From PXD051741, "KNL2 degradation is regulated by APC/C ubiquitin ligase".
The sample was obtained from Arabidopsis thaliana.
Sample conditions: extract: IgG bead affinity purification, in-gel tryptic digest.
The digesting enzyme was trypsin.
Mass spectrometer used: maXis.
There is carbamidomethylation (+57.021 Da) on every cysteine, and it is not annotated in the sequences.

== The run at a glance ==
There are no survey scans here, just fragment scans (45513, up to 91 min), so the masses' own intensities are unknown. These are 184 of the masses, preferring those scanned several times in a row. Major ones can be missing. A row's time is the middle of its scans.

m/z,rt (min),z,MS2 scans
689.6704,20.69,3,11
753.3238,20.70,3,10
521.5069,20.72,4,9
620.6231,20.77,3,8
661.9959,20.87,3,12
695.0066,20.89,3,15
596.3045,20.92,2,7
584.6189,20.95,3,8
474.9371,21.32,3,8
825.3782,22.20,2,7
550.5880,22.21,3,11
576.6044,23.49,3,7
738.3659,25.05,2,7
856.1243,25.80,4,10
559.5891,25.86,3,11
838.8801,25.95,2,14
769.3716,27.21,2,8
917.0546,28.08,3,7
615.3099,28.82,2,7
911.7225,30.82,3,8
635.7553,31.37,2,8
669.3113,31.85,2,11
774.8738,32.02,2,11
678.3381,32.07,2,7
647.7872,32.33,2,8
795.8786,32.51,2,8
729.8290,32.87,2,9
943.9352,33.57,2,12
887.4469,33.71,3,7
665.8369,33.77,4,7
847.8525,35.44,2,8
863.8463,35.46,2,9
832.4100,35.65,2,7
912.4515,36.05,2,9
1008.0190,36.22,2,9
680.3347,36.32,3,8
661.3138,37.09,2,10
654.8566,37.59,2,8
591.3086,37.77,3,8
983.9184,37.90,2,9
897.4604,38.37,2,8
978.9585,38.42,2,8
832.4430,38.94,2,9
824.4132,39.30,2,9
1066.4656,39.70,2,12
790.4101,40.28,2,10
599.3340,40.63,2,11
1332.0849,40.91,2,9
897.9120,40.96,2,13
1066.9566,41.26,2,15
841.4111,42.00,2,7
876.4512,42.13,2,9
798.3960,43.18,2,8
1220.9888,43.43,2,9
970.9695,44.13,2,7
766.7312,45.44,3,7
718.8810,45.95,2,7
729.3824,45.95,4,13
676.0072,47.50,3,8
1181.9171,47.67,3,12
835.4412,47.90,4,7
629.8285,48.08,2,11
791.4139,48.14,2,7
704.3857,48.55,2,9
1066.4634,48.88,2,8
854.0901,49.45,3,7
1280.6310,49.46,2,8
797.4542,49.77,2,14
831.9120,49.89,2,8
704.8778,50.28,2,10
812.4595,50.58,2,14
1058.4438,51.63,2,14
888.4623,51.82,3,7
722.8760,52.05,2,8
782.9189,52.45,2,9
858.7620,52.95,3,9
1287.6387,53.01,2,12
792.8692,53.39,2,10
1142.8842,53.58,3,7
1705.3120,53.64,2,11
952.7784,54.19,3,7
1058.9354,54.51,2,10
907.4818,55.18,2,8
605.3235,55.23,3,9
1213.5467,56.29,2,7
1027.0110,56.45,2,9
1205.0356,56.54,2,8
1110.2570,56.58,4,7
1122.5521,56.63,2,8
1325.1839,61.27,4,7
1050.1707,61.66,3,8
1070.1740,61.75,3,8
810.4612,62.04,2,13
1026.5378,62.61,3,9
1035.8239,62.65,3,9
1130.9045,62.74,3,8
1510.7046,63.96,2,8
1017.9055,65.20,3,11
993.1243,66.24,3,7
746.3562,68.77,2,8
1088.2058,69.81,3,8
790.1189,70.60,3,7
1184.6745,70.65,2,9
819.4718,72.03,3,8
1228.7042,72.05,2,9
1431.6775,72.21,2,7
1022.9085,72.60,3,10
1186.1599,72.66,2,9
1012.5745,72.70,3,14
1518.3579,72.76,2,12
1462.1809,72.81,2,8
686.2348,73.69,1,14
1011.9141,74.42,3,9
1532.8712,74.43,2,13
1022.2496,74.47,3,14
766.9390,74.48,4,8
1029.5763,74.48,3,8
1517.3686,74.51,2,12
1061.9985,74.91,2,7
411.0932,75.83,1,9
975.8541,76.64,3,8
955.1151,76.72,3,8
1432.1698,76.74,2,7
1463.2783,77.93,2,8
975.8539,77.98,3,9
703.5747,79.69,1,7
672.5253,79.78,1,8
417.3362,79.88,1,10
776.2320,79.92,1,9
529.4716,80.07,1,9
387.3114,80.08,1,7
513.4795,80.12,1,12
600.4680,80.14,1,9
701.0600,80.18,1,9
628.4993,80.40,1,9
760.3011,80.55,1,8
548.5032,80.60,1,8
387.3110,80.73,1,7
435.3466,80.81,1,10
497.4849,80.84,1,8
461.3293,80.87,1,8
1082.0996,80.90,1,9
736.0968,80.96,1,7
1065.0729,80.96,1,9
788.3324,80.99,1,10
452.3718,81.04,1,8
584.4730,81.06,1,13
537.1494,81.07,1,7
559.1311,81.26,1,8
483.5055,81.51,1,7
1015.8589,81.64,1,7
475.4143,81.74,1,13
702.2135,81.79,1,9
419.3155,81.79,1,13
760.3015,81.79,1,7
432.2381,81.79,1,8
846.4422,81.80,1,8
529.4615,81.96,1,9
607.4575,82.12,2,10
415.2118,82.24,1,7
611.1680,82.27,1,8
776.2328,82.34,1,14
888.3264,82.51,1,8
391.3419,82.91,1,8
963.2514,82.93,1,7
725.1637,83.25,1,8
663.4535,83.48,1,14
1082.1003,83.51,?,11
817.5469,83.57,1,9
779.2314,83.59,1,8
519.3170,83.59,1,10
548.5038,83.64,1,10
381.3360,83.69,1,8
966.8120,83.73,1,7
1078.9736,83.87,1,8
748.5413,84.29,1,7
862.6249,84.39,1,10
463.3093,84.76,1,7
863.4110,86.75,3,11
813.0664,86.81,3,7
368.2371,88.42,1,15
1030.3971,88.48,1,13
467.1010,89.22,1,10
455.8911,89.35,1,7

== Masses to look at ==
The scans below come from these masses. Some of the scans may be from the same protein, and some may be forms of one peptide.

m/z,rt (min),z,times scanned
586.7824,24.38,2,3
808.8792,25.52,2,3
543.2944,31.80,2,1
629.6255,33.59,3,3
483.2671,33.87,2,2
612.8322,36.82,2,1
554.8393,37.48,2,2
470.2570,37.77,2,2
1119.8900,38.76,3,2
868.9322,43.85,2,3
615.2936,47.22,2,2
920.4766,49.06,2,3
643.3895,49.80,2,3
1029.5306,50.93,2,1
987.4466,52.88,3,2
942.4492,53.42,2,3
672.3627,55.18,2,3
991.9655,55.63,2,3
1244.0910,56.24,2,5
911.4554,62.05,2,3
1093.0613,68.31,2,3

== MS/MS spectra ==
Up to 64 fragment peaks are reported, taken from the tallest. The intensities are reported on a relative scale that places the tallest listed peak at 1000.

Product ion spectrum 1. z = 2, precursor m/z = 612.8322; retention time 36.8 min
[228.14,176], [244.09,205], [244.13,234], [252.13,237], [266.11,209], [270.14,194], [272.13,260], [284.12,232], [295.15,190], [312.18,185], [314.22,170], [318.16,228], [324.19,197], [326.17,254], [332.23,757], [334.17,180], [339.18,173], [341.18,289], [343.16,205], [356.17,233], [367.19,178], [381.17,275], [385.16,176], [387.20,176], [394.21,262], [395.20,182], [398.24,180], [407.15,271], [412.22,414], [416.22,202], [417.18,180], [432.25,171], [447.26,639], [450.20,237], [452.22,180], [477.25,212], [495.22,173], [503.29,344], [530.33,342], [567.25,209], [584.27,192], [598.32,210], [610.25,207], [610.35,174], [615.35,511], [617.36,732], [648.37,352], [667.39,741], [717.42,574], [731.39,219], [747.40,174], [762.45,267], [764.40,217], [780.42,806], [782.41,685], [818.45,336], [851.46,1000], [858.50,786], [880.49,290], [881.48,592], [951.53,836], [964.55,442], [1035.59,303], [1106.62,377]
Candidate peptides:
  M[Oxidation]LLFKAMAQR	very weak
What each peak is: b(7) 851.46, y(8) 964.55

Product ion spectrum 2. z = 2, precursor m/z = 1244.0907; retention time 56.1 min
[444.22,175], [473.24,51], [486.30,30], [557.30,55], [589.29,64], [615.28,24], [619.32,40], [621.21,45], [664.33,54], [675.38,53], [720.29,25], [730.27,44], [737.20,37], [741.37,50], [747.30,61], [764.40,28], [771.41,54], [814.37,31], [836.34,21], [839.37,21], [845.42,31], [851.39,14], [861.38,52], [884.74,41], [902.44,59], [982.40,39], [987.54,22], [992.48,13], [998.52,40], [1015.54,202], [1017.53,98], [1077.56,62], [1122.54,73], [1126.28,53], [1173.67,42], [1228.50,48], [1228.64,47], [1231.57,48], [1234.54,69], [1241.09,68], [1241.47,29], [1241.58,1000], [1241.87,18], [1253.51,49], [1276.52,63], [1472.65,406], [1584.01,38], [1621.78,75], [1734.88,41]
Candidate peptides:
  MIGLGGLEMIPVGEGDVDDGELDR	weak
What each peak is: y(5) 589.29, b(8) 771.41, b(9) 902.44, b(10) 1015.54, y(12) 1276.52, y(14) 1472.65

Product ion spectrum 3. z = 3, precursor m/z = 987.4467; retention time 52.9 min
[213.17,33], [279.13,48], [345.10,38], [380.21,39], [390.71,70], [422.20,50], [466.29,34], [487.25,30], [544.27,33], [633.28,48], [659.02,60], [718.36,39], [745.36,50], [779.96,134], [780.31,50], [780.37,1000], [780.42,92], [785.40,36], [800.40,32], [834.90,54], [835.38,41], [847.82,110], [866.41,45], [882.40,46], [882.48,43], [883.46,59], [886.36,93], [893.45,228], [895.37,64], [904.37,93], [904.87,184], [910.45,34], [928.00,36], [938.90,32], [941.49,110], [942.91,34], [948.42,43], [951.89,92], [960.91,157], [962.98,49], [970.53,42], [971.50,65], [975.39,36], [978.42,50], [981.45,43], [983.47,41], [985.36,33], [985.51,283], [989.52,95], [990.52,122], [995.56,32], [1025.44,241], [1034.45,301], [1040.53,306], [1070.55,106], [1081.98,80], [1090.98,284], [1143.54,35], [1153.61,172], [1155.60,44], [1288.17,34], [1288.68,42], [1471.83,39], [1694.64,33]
Candidate peptides:
  SSTHPSSGFDGSTSEDDILFLPETMFR	weak
What each peak is: y(6) 780.37, b(17) 2+ 847.82, y(7) 893.45, b(18)-H2O 2+ 895.37, b(18) 2+ 904.37, b(18) 2+ 13C 904.87, b(19)-H2O 2+ 951.89, b(19) 2+ 960.91, parent-H2O 3+ 981.45, b(20)-H2O 2+ 1025.44, b(20) 2+ 1034.45, y(8) 1040.53, b(21)-H2O 2+ 1081.98, b(21) 2+ 1090.98, y(9) 1153.61, b(17) 1694.64

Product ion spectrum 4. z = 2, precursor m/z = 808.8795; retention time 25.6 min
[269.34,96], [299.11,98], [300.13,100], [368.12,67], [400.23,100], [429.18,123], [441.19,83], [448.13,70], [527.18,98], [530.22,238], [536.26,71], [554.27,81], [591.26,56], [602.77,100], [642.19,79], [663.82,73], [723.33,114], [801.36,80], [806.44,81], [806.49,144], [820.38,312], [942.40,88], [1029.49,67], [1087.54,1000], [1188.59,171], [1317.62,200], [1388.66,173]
Candidate peptides:
  NNAETPAVSENVESR	strong
What each peak is: b(3) 300.13, b(4) 429.18, b(5) 530.22, y(7) 820.38, y(10) 1087.54, y(11) 1188.59, y(12) 1317.62, y(13) 1388.66

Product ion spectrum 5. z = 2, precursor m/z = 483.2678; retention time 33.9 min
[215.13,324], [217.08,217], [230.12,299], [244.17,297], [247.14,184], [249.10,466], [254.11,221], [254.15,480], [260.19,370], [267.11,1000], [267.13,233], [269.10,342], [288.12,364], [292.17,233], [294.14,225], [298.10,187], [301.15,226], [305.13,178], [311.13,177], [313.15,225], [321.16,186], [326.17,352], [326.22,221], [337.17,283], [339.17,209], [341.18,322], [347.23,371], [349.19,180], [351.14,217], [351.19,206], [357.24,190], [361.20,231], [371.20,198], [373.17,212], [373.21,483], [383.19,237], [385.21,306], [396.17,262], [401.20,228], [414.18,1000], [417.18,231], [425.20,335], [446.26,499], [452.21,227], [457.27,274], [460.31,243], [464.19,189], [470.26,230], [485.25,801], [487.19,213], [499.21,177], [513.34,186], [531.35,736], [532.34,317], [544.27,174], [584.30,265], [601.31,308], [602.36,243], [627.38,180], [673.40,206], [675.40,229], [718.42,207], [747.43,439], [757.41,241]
Candidate peptides:
  AFSEALSLK	strong
What each peak is: y(2) 260.19, y(3) 347.23, b(4)-H2O 417.18, y(4) 460.31, y(5)-H2O 513.34, y(5) 531.35, y(7) 747.43

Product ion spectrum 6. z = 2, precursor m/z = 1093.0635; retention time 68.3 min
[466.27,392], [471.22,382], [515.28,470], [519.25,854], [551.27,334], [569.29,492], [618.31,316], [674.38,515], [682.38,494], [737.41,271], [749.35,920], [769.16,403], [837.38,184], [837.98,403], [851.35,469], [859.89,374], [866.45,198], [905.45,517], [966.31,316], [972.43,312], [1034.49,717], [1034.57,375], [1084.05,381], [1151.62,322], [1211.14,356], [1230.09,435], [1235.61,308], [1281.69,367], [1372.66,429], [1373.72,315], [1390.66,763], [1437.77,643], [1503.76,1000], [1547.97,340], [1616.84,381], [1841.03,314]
Candidate peptides:
  [Acetyl]-LADGAVLIVDAAEGVMVNTER	very weak
What each peak is: y(4) 519.25, b(6) 569.29, y(5) 618.31, b(7) 682.38, y(6) 749.35, y(8) 905.45, y(9) 1034.49, parent-H2O 2+ 1084.05, b(12) 1151.62, y(13)-H2O 1372.66, y(13) 1390.66, y(14) 1503.76, y(15) 1616.84

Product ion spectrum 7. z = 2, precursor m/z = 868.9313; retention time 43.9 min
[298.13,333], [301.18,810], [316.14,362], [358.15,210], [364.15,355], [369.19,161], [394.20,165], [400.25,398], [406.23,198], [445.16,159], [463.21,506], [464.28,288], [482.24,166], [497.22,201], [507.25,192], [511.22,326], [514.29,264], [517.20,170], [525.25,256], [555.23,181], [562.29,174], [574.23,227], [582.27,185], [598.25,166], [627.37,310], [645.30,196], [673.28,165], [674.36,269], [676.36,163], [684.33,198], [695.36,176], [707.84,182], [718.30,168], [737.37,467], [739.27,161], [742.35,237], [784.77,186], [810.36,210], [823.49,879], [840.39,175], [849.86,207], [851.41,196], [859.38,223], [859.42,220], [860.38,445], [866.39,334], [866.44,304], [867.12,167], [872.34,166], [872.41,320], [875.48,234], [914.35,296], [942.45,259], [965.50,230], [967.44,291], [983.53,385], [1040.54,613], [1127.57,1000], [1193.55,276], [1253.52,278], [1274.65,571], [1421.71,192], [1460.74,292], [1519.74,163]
Candidate peptides:
  VSEFFSGCPVLNVPGK	strong
What each peak is: b(3)-H2O 298.13, y(3) 301.18, b(3) 316.14, int. SEF 364.15, y(4) 400.25, b(4) 463.21, y(5) 514.29, y(6) 627.37, y(8) 823.49, b(8) 914.35, y(9) 983.53, y(10) 1040.54, y(11) 1127.57, y(12) 1274.65, y(13) 1421.71

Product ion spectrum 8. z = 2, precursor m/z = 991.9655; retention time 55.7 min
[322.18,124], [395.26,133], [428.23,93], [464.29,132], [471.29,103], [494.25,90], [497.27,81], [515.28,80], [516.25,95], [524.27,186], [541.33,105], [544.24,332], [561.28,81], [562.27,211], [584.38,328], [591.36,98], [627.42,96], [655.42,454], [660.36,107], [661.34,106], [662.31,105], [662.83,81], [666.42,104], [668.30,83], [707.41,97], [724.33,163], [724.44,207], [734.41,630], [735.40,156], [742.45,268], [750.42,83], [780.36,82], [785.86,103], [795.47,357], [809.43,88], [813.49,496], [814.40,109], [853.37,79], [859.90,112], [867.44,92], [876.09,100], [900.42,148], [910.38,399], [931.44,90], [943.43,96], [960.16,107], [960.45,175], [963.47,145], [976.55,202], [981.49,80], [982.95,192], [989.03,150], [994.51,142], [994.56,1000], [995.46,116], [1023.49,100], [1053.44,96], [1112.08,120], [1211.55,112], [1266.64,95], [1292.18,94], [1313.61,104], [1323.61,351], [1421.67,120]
Candidate peptides:
  NGEFLVNWLGESAEDFR	strong
What each peak is: y(2) 322.18, b(5)-NH3 544.24, b(5) 561.28, y(11) 2+ 662.31, y(6) 724.33, y(7) 853.37, y(8) 910.38, b(8)-NH3 943.43, b(8) 960.45, parent-H2O 2+ 982.95, y(9) 1023.49, y(11) 1323.61

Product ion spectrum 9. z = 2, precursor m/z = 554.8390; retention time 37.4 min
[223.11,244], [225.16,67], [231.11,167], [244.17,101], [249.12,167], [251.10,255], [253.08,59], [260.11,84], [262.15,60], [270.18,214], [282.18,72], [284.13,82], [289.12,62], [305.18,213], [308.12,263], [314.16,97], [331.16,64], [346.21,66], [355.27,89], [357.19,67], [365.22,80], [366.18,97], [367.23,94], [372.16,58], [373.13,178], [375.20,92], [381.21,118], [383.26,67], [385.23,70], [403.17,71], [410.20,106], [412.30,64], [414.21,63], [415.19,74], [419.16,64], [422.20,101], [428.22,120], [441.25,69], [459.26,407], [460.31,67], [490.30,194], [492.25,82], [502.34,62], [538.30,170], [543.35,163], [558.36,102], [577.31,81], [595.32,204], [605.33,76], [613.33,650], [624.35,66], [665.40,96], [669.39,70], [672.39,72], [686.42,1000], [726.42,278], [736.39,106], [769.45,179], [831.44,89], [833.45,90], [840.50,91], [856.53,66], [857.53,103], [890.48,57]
Candidate peptides:
  GVLLIGPPGTGK	strong
What each peak is: b(3) 270.18, y(3) 305.18, a(4) 355.27, int. IGPP 365.22, b(4) 383.26, y(5)-H2O 441.25, y(5) 459.26, y(6)-H2O 538.30, y(7)-H2O 595.32, y(7) 613.33, y(8) 726.42
Likely co-fragmented peptide: SYGLPVITTR, charge 2, m/z 553.81; its peaks: b(2) 251.10, b(3) 308.12, y(4) 490.30, y(6) 686.42, y(8) 856.53

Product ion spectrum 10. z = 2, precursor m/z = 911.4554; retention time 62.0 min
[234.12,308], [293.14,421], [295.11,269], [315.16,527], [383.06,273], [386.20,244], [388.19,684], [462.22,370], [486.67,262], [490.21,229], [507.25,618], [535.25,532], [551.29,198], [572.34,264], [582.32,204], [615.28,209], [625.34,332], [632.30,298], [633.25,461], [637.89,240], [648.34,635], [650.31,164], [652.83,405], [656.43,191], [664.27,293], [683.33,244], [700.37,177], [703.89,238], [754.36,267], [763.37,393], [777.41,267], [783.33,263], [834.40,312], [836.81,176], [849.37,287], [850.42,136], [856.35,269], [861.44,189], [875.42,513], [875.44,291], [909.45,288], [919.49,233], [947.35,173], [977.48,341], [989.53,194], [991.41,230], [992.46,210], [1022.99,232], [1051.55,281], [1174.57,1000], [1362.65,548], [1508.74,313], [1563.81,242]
Candidate peptides:
  [Gln->pyro-Glu]-QLYFIDAIDENGAITR	strong
What each peak is: b(3) 388.19, b(4) 535.25, b(5) 648.34, b(6) 763.37, b(7) 834.40, y(8) 875.42, y(11) 1174.57

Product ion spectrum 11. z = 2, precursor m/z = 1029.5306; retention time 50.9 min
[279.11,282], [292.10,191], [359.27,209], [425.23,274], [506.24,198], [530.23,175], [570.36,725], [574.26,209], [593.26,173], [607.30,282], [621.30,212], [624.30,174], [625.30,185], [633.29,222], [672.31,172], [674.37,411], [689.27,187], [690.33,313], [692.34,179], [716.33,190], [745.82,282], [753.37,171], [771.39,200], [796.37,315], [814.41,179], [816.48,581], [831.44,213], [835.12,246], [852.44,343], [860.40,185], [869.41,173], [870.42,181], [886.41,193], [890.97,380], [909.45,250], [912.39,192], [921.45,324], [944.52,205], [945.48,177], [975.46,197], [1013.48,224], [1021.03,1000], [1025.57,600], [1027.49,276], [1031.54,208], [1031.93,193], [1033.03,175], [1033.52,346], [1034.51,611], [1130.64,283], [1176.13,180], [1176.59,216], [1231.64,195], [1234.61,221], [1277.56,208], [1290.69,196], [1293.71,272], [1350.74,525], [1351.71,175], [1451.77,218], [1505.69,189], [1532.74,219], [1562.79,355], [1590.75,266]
Candidate peptides:
  MFLNTTGYSNLGSLAEIVK	strong
What each peak is: y(3) 359.27, b(4) 506.24, b(5) 607.30, b(6)-H2O 690.33, y(8) 816.48, parent-NH3 2+ 1021.03, y(11) 1130.64, y(12) 1293.71, y(13) 1350.74, y(14) 1451.77

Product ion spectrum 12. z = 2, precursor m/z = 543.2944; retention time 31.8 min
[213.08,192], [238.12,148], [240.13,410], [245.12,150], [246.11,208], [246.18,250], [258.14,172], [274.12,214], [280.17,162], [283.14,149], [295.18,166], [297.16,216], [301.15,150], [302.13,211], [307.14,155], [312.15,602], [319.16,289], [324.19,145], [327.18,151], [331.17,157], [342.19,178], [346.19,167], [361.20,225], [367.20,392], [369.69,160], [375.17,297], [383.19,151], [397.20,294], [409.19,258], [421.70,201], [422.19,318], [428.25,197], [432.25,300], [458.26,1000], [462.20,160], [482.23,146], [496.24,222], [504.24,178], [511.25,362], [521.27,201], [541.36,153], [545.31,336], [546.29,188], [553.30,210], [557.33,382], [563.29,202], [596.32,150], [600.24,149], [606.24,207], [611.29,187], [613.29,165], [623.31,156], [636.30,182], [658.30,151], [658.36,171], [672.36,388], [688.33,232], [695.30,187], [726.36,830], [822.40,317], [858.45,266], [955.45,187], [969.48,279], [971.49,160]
Candidate peptides:
  QVSVDVPDVK	strong
What each peak is: y(2) 246.18, b(3)-H2O 297.16, int. SVD 302.13, y(3) 361.20, b(4)-NH3 397.20, y(4) 458.26, b(5)-H2O 511.25, y(5) 557.33, y(6) 672.36, b(8)-H2O 822.40, y(8) 858.45

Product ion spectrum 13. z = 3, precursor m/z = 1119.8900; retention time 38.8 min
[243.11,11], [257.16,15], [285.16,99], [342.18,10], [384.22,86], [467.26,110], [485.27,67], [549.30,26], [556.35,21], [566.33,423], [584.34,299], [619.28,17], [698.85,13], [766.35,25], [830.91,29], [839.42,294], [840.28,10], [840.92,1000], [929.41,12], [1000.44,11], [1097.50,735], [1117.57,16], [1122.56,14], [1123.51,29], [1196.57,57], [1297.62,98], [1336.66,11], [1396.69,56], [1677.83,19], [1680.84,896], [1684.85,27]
Candidate peptides: no reliable match

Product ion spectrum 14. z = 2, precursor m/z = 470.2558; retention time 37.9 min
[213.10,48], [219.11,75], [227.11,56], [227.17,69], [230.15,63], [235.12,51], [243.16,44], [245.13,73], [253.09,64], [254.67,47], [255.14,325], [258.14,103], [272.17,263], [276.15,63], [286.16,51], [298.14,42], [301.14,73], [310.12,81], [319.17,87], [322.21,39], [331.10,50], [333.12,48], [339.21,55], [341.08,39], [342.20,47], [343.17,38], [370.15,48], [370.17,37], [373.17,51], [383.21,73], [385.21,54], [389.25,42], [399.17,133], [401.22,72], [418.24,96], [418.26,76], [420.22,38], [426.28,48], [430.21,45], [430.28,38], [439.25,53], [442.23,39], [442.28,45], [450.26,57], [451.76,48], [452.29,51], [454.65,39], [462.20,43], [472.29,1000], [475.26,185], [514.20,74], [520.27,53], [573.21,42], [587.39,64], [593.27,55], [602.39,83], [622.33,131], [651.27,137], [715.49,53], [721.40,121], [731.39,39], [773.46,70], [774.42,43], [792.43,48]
Candidate peptides:
  FAVFGVGSR	very strong
What each peak is: b(2) 219.11, y(2)-NH3 245.13, y(3) 319.17, y(4)-NH3 401.22, y(4) 418.24, y(5) 475.26, y(6) 622.33, y(7) 721.40, y(8)-H2O 774.42, y(8) 792.43

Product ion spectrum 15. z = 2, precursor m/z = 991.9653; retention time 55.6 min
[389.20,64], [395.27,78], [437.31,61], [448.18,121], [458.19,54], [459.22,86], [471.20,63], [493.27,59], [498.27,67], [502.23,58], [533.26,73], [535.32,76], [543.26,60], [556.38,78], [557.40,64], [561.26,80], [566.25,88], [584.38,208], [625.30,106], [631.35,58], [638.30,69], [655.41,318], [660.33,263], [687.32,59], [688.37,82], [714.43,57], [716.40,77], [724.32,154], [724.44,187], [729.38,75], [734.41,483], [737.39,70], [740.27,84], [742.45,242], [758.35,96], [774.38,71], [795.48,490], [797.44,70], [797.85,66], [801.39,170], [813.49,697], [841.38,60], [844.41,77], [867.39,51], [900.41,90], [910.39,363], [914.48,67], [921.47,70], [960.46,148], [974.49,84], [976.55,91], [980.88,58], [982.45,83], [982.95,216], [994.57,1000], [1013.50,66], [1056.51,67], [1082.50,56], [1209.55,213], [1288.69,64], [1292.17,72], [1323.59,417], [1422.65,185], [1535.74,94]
The same precursor as scan 8 and at about the same time. The peaks in common include that scan's b(8), y(6), y(8) and y(11).
Candidate peptides:
  NGEFLVNWLGESAEDFR	very strong
What each peak is: b(4) 448.18, b(5)-H2O 543.26, b(5) 561.26, y(4) 566.25, b(6) 660.33, y(6) 724.32, b(7) 774.38, y(8) 910.39, b(8) 960.46, parent-H2O 2+ 982.95, b(9)-NH3 1056.51, y(10) 1209.55, y(11) 1323.59, y(12) 1422.65, y(13) 1535.74

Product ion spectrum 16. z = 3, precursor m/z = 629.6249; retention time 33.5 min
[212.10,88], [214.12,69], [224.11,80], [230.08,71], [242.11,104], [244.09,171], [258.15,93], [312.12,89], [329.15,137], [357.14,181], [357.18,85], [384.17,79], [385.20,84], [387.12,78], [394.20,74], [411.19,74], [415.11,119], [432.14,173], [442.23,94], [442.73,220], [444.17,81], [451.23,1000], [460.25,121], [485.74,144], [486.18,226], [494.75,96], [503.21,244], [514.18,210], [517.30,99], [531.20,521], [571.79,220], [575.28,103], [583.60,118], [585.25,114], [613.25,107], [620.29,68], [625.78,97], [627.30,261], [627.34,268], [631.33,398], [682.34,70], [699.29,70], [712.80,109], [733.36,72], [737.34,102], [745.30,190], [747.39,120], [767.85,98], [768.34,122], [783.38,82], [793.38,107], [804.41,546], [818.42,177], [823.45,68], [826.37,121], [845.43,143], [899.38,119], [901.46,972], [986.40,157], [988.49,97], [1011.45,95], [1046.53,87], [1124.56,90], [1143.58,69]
Candidate peptides: not identified

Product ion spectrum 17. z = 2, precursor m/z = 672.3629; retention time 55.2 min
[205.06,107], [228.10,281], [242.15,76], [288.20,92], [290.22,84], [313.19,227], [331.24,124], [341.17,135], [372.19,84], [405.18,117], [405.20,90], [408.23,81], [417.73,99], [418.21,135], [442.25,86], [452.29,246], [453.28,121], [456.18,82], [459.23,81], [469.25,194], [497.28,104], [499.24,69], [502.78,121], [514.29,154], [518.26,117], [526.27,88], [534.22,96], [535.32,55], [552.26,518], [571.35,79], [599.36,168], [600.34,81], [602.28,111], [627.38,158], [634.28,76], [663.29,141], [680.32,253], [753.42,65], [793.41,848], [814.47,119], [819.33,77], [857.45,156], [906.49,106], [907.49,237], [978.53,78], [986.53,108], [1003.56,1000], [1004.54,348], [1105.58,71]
Candidate peptides:
  [Acetyl]-ANLPILQFEEK	very strong
What each peak is: b(2) 228.10, int. LQ 242.15, a(3) 313.19, int. QFE 405.18, y(3) 405.20, int. PILQ 452.29, int. LQFE 518.26, y(4) 552.26, int. PILQF 599.36, y(5)-NH3 663.29, y(5) 680.32, y(6) 793.41, y(7) 906.49, y(8)-NH3 986.53, y(8) 1003.56

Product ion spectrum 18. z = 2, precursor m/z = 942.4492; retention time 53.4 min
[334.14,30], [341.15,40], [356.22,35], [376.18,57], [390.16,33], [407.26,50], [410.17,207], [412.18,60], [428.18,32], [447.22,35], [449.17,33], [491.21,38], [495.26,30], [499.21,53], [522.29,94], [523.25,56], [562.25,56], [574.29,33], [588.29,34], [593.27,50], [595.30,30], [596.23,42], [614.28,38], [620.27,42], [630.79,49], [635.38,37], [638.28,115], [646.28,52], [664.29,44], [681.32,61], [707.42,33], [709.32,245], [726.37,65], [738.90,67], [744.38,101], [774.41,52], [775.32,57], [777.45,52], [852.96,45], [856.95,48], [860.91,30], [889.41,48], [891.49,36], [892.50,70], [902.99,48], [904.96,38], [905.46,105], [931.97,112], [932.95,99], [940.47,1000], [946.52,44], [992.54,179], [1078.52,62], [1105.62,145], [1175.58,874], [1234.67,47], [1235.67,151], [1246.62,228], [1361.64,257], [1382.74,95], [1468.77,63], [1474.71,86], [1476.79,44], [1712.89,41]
Candidate peptides:
  FDFLDAPSSESLEDALK	strong
What each peak is: int. DFL 376.18, b(3) 410.17, int. FLDA 447.22, int. DFLD 491.21, a(4) 495.26, b(4) 523.25, y(11) 2+ 588.29, b(5)-H2O 620.27, b(5) 638.28, y(13) 2+ 681.32, b(6) 709.32, y(10) 1078.52, y(11) 1175.58, y(12) 1246.62, y(13) 1361.64, y(14) 1474.71

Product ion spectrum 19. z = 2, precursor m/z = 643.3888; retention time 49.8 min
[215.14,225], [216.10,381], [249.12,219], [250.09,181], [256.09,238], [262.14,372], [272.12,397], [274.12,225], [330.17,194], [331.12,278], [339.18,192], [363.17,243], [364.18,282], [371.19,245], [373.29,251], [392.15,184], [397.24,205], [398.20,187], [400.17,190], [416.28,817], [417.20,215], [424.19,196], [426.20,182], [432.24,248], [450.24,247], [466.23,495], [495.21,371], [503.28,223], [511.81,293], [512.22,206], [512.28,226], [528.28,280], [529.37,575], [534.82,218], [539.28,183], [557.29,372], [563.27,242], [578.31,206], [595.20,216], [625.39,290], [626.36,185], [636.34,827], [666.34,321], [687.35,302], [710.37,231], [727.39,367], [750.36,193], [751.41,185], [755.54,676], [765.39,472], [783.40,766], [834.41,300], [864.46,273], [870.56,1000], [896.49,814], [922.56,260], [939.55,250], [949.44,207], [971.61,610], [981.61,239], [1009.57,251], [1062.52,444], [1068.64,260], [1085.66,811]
Candidate peptides:
  SLNTDILLGLVK	very strong
What each peak is: int. NTD 331.12, b(4)-H2O 398.20, y(4) 416.28, y(5) 529.37, y(10)-NH3 2+ 534.82, y(7) 755.54, y(8) 870.56, y(9) 971.61, y(10)-NH3 1068.64, y(10) 1085.66

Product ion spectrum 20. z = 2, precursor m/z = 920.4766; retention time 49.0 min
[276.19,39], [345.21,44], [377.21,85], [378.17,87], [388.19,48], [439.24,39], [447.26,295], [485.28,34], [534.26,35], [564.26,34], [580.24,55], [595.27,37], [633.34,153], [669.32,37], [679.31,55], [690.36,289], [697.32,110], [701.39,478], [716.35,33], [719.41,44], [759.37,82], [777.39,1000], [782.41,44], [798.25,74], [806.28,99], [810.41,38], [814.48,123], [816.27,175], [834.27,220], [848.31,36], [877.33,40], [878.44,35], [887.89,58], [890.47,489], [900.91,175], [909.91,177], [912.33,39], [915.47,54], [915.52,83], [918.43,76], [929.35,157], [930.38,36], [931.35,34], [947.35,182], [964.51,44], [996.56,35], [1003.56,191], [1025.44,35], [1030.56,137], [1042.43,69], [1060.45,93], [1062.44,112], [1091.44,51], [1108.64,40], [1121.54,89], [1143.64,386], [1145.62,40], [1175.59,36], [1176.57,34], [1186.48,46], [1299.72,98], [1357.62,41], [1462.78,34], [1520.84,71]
Candidate peptides:
  TEFYGVLDTLPQVTTR	very strong
What each peak is: y(3) 377.21, b(3) 378.17, b(5)-H2O 580.24, b(6)-H2O 679.31, b(6) 697.32, y(6) 701.39, a(7) 782.41, b(7) 810.41, y(7) 814.48, y(8) 915.52, y(9) 1030.56, b(10)-H2O 1121.54, y(10) 1143.64, y(12) 1299.72, y(13) 1462.78

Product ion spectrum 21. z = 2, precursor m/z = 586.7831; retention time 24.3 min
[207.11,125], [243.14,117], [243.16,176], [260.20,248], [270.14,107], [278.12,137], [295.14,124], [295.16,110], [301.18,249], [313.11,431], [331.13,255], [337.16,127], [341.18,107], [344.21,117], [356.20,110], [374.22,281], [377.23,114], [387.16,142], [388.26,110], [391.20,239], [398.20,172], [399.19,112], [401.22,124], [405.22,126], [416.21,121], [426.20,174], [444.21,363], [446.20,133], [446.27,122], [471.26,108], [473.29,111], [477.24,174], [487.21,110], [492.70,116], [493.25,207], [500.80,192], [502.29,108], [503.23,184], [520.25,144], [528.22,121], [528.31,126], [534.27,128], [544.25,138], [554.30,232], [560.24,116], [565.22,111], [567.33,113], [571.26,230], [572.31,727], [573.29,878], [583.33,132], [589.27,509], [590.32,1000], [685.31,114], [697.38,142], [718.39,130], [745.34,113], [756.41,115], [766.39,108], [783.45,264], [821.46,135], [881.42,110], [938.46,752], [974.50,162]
Candidate peptides:
  AYGESYNAVAK	strong
What each peak is: a(2) 207.11, y(5)-NH3 2+ 243.14, y(4) 388.26, y(5) 502.29, y(8) 881.42, y(9) 938.46

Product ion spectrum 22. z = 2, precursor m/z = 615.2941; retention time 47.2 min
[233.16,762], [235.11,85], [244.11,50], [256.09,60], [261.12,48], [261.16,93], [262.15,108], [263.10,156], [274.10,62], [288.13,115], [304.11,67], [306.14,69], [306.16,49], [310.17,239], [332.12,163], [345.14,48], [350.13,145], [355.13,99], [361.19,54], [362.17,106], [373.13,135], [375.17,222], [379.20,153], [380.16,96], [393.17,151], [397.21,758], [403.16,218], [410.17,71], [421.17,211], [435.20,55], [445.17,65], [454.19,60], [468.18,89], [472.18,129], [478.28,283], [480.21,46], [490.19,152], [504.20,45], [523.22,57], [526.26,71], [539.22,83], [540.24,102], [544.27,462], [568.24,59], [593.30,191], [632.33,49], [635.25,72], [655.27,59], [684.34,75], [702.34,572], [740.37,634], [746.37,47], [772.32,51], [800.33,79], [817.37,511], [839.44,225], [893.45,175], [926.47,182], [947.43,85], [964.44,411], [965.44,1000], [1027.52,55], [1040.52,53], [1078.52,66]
Candidate peptides:
  SDTSVFDVFGR	very strong
What each peak is: b(3) 304.11, y(6)-NH3 2+ 362.17, b(4)-H2O 373.13, y(3) 379.20, y(4) 478.28, y(5) 593.30, y(6) 740.37, y(7) 839.44, y(8) 926.47, y(9) 1027.52

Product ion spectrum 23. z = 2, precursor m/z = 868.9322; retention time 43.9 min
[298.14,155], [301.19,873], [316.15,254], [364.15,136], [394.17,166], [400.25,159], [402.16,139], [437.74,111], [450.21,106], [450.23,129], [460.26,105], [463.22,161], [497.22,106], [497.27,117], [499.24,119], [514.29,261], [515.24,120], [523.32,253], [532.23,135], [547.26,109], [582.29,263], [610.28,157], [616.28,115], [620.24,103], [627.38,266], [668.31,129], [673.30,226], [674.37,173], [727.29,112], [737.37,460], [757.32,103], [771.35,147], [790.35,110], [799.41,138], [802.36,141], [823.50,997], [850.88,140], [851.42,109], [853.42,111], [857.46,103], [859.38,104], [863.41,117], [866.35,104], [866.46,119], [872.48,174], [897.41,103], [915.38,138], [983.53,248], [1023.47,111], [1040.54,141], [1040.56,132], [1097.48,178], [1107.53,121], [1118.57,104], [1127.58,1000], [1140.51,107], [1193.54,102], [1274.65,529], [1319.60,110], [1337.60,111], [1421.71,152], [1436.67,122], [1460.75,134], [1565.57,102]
Same precursor as scan 7 and at about the same time. Recurring here: scan 7's y(5), y(6), y(8), y(9), y(10), y(11), y(12) and y(13).
Candidate peptides:
  VSEFFSGCPVLNVPGK	strong
What each peak is: b(3)-H2O 298.14, y(3) 301.19, b(3) 316.15, int. SEF 364.15, y(4) 400.25, b(4) 463.22, y(5)-NH3 497.27, y(5) 514.29, int. PVLNV 523.32, a(5) 582.29, b(5) 610.28, y(6) 627.38, y(8) 823.50, y(9) 983.53, y(10) 1040.56, y(11) 1127.58, y(12) 1274.65, b(12)-H2O 1319.60, b(12) 1337.60, y(13) 1421.71, b(13) 1436.67

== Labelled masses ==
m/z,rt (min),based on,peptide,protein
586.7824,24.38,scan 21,AYGESYNAVAK,TYW1
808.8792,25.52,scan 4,NNAETPAVSENVESR,At1g27900
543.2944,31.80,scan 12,QVSVDVPDVK,FTSH2 (or a close relative)
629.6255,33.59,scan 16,unknown,-
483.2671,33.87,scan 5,AFSEALSLK,TYW1
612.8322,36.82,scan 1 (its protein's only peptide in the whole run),M[Oxidation]LLFKAMAQR (only a guess),"hypothetical protein (A0A7G2EZC3), if the peptide is right (rests on one peptide)"
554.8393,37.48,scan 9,GVLLIGPPGTGK,FTSH2
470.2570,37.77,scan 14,FAVFGVGSR,TYW1
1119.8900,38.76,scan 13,unknown,-
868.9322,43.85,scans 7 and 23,VSEFFSGCPVLNVPGK,At1g27900
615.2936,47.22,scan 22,SDTSVFDVFGR,CLO (or a close relative)
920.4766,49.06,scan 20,TEFYGVLDTLPQVTTR,hypothetical protein (A0A7G2FJ62)
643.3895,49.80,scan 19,SLNTDILLGLVK,At1g27900
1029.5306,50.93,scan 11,MFLNTTGYSNLGSLAEIVK,hypothetical protein (A0A7G2FJ62)
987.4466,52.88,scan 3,SSTHPSSGFDGSTSEDDILFLPETMFR (uncertain),"hypothetical protein (A0A7G2FJ62), if the peptide is right"
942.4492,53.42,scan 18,FDFLDAPSSESLEDALK,At1g27900
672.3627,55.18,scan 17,[Acetyl]-ANLPILQFEEK,At1g27900
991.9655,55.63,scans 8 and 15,NGEFLVNWLGESAEDFR,TYW1
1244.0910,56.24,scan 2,MIGLGGLEMIPVGEGDVDDGELDR (uncertain),"TYW1, if the peptide is right"
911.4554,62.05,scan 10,[Gln->pyro-Glu]-QLYFIDAIDENGAITR,At1g27900
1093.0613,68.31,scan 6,[Acetyl]-LADGAVLIVDAAEGVMVNTER (only a guess),"CLO, if the peptide is right"

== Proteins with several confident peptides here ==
- Scans 4, 7, 10, 17, 18, 19 and 23: 6 peptides of Probable pre-mRNA-splicing factor ATP-dependent RNA helicase DEAH4 (At1g27900, Q93Y16). These scans cover residues 2-12, 130-141, 165-180, 386-418 and 671-685 of its 700 residues.
- Scans 5, 8, 14, 15 and 21: 4 peptides of S-adenosyl-L-methionine-dependent tRNA 4-demethylwyosine synthase (TYW1, Q8RXN5). These scans cover residues 113-129, 140-159 and 545-553 of its 647 residues. Scan 2 may belong here too.
- Scans 9 and 12: 2 peptides of ATP-dependent zinc metalloprotease FTSH 2, chloroplastic (FTSH2, O80860). These scans cover residues 262-273 and 391-400 of its 695 residues. 1 of the peptides could also come from a close relative.
- Scans 11 and 20: 2 peptides of hypothetical protein (AT9943_LOCUS23146, A0A7G2FJ62). These scans cover residues 284-299 and 399-417 of its 614 residues. Scan 3 may belong here too.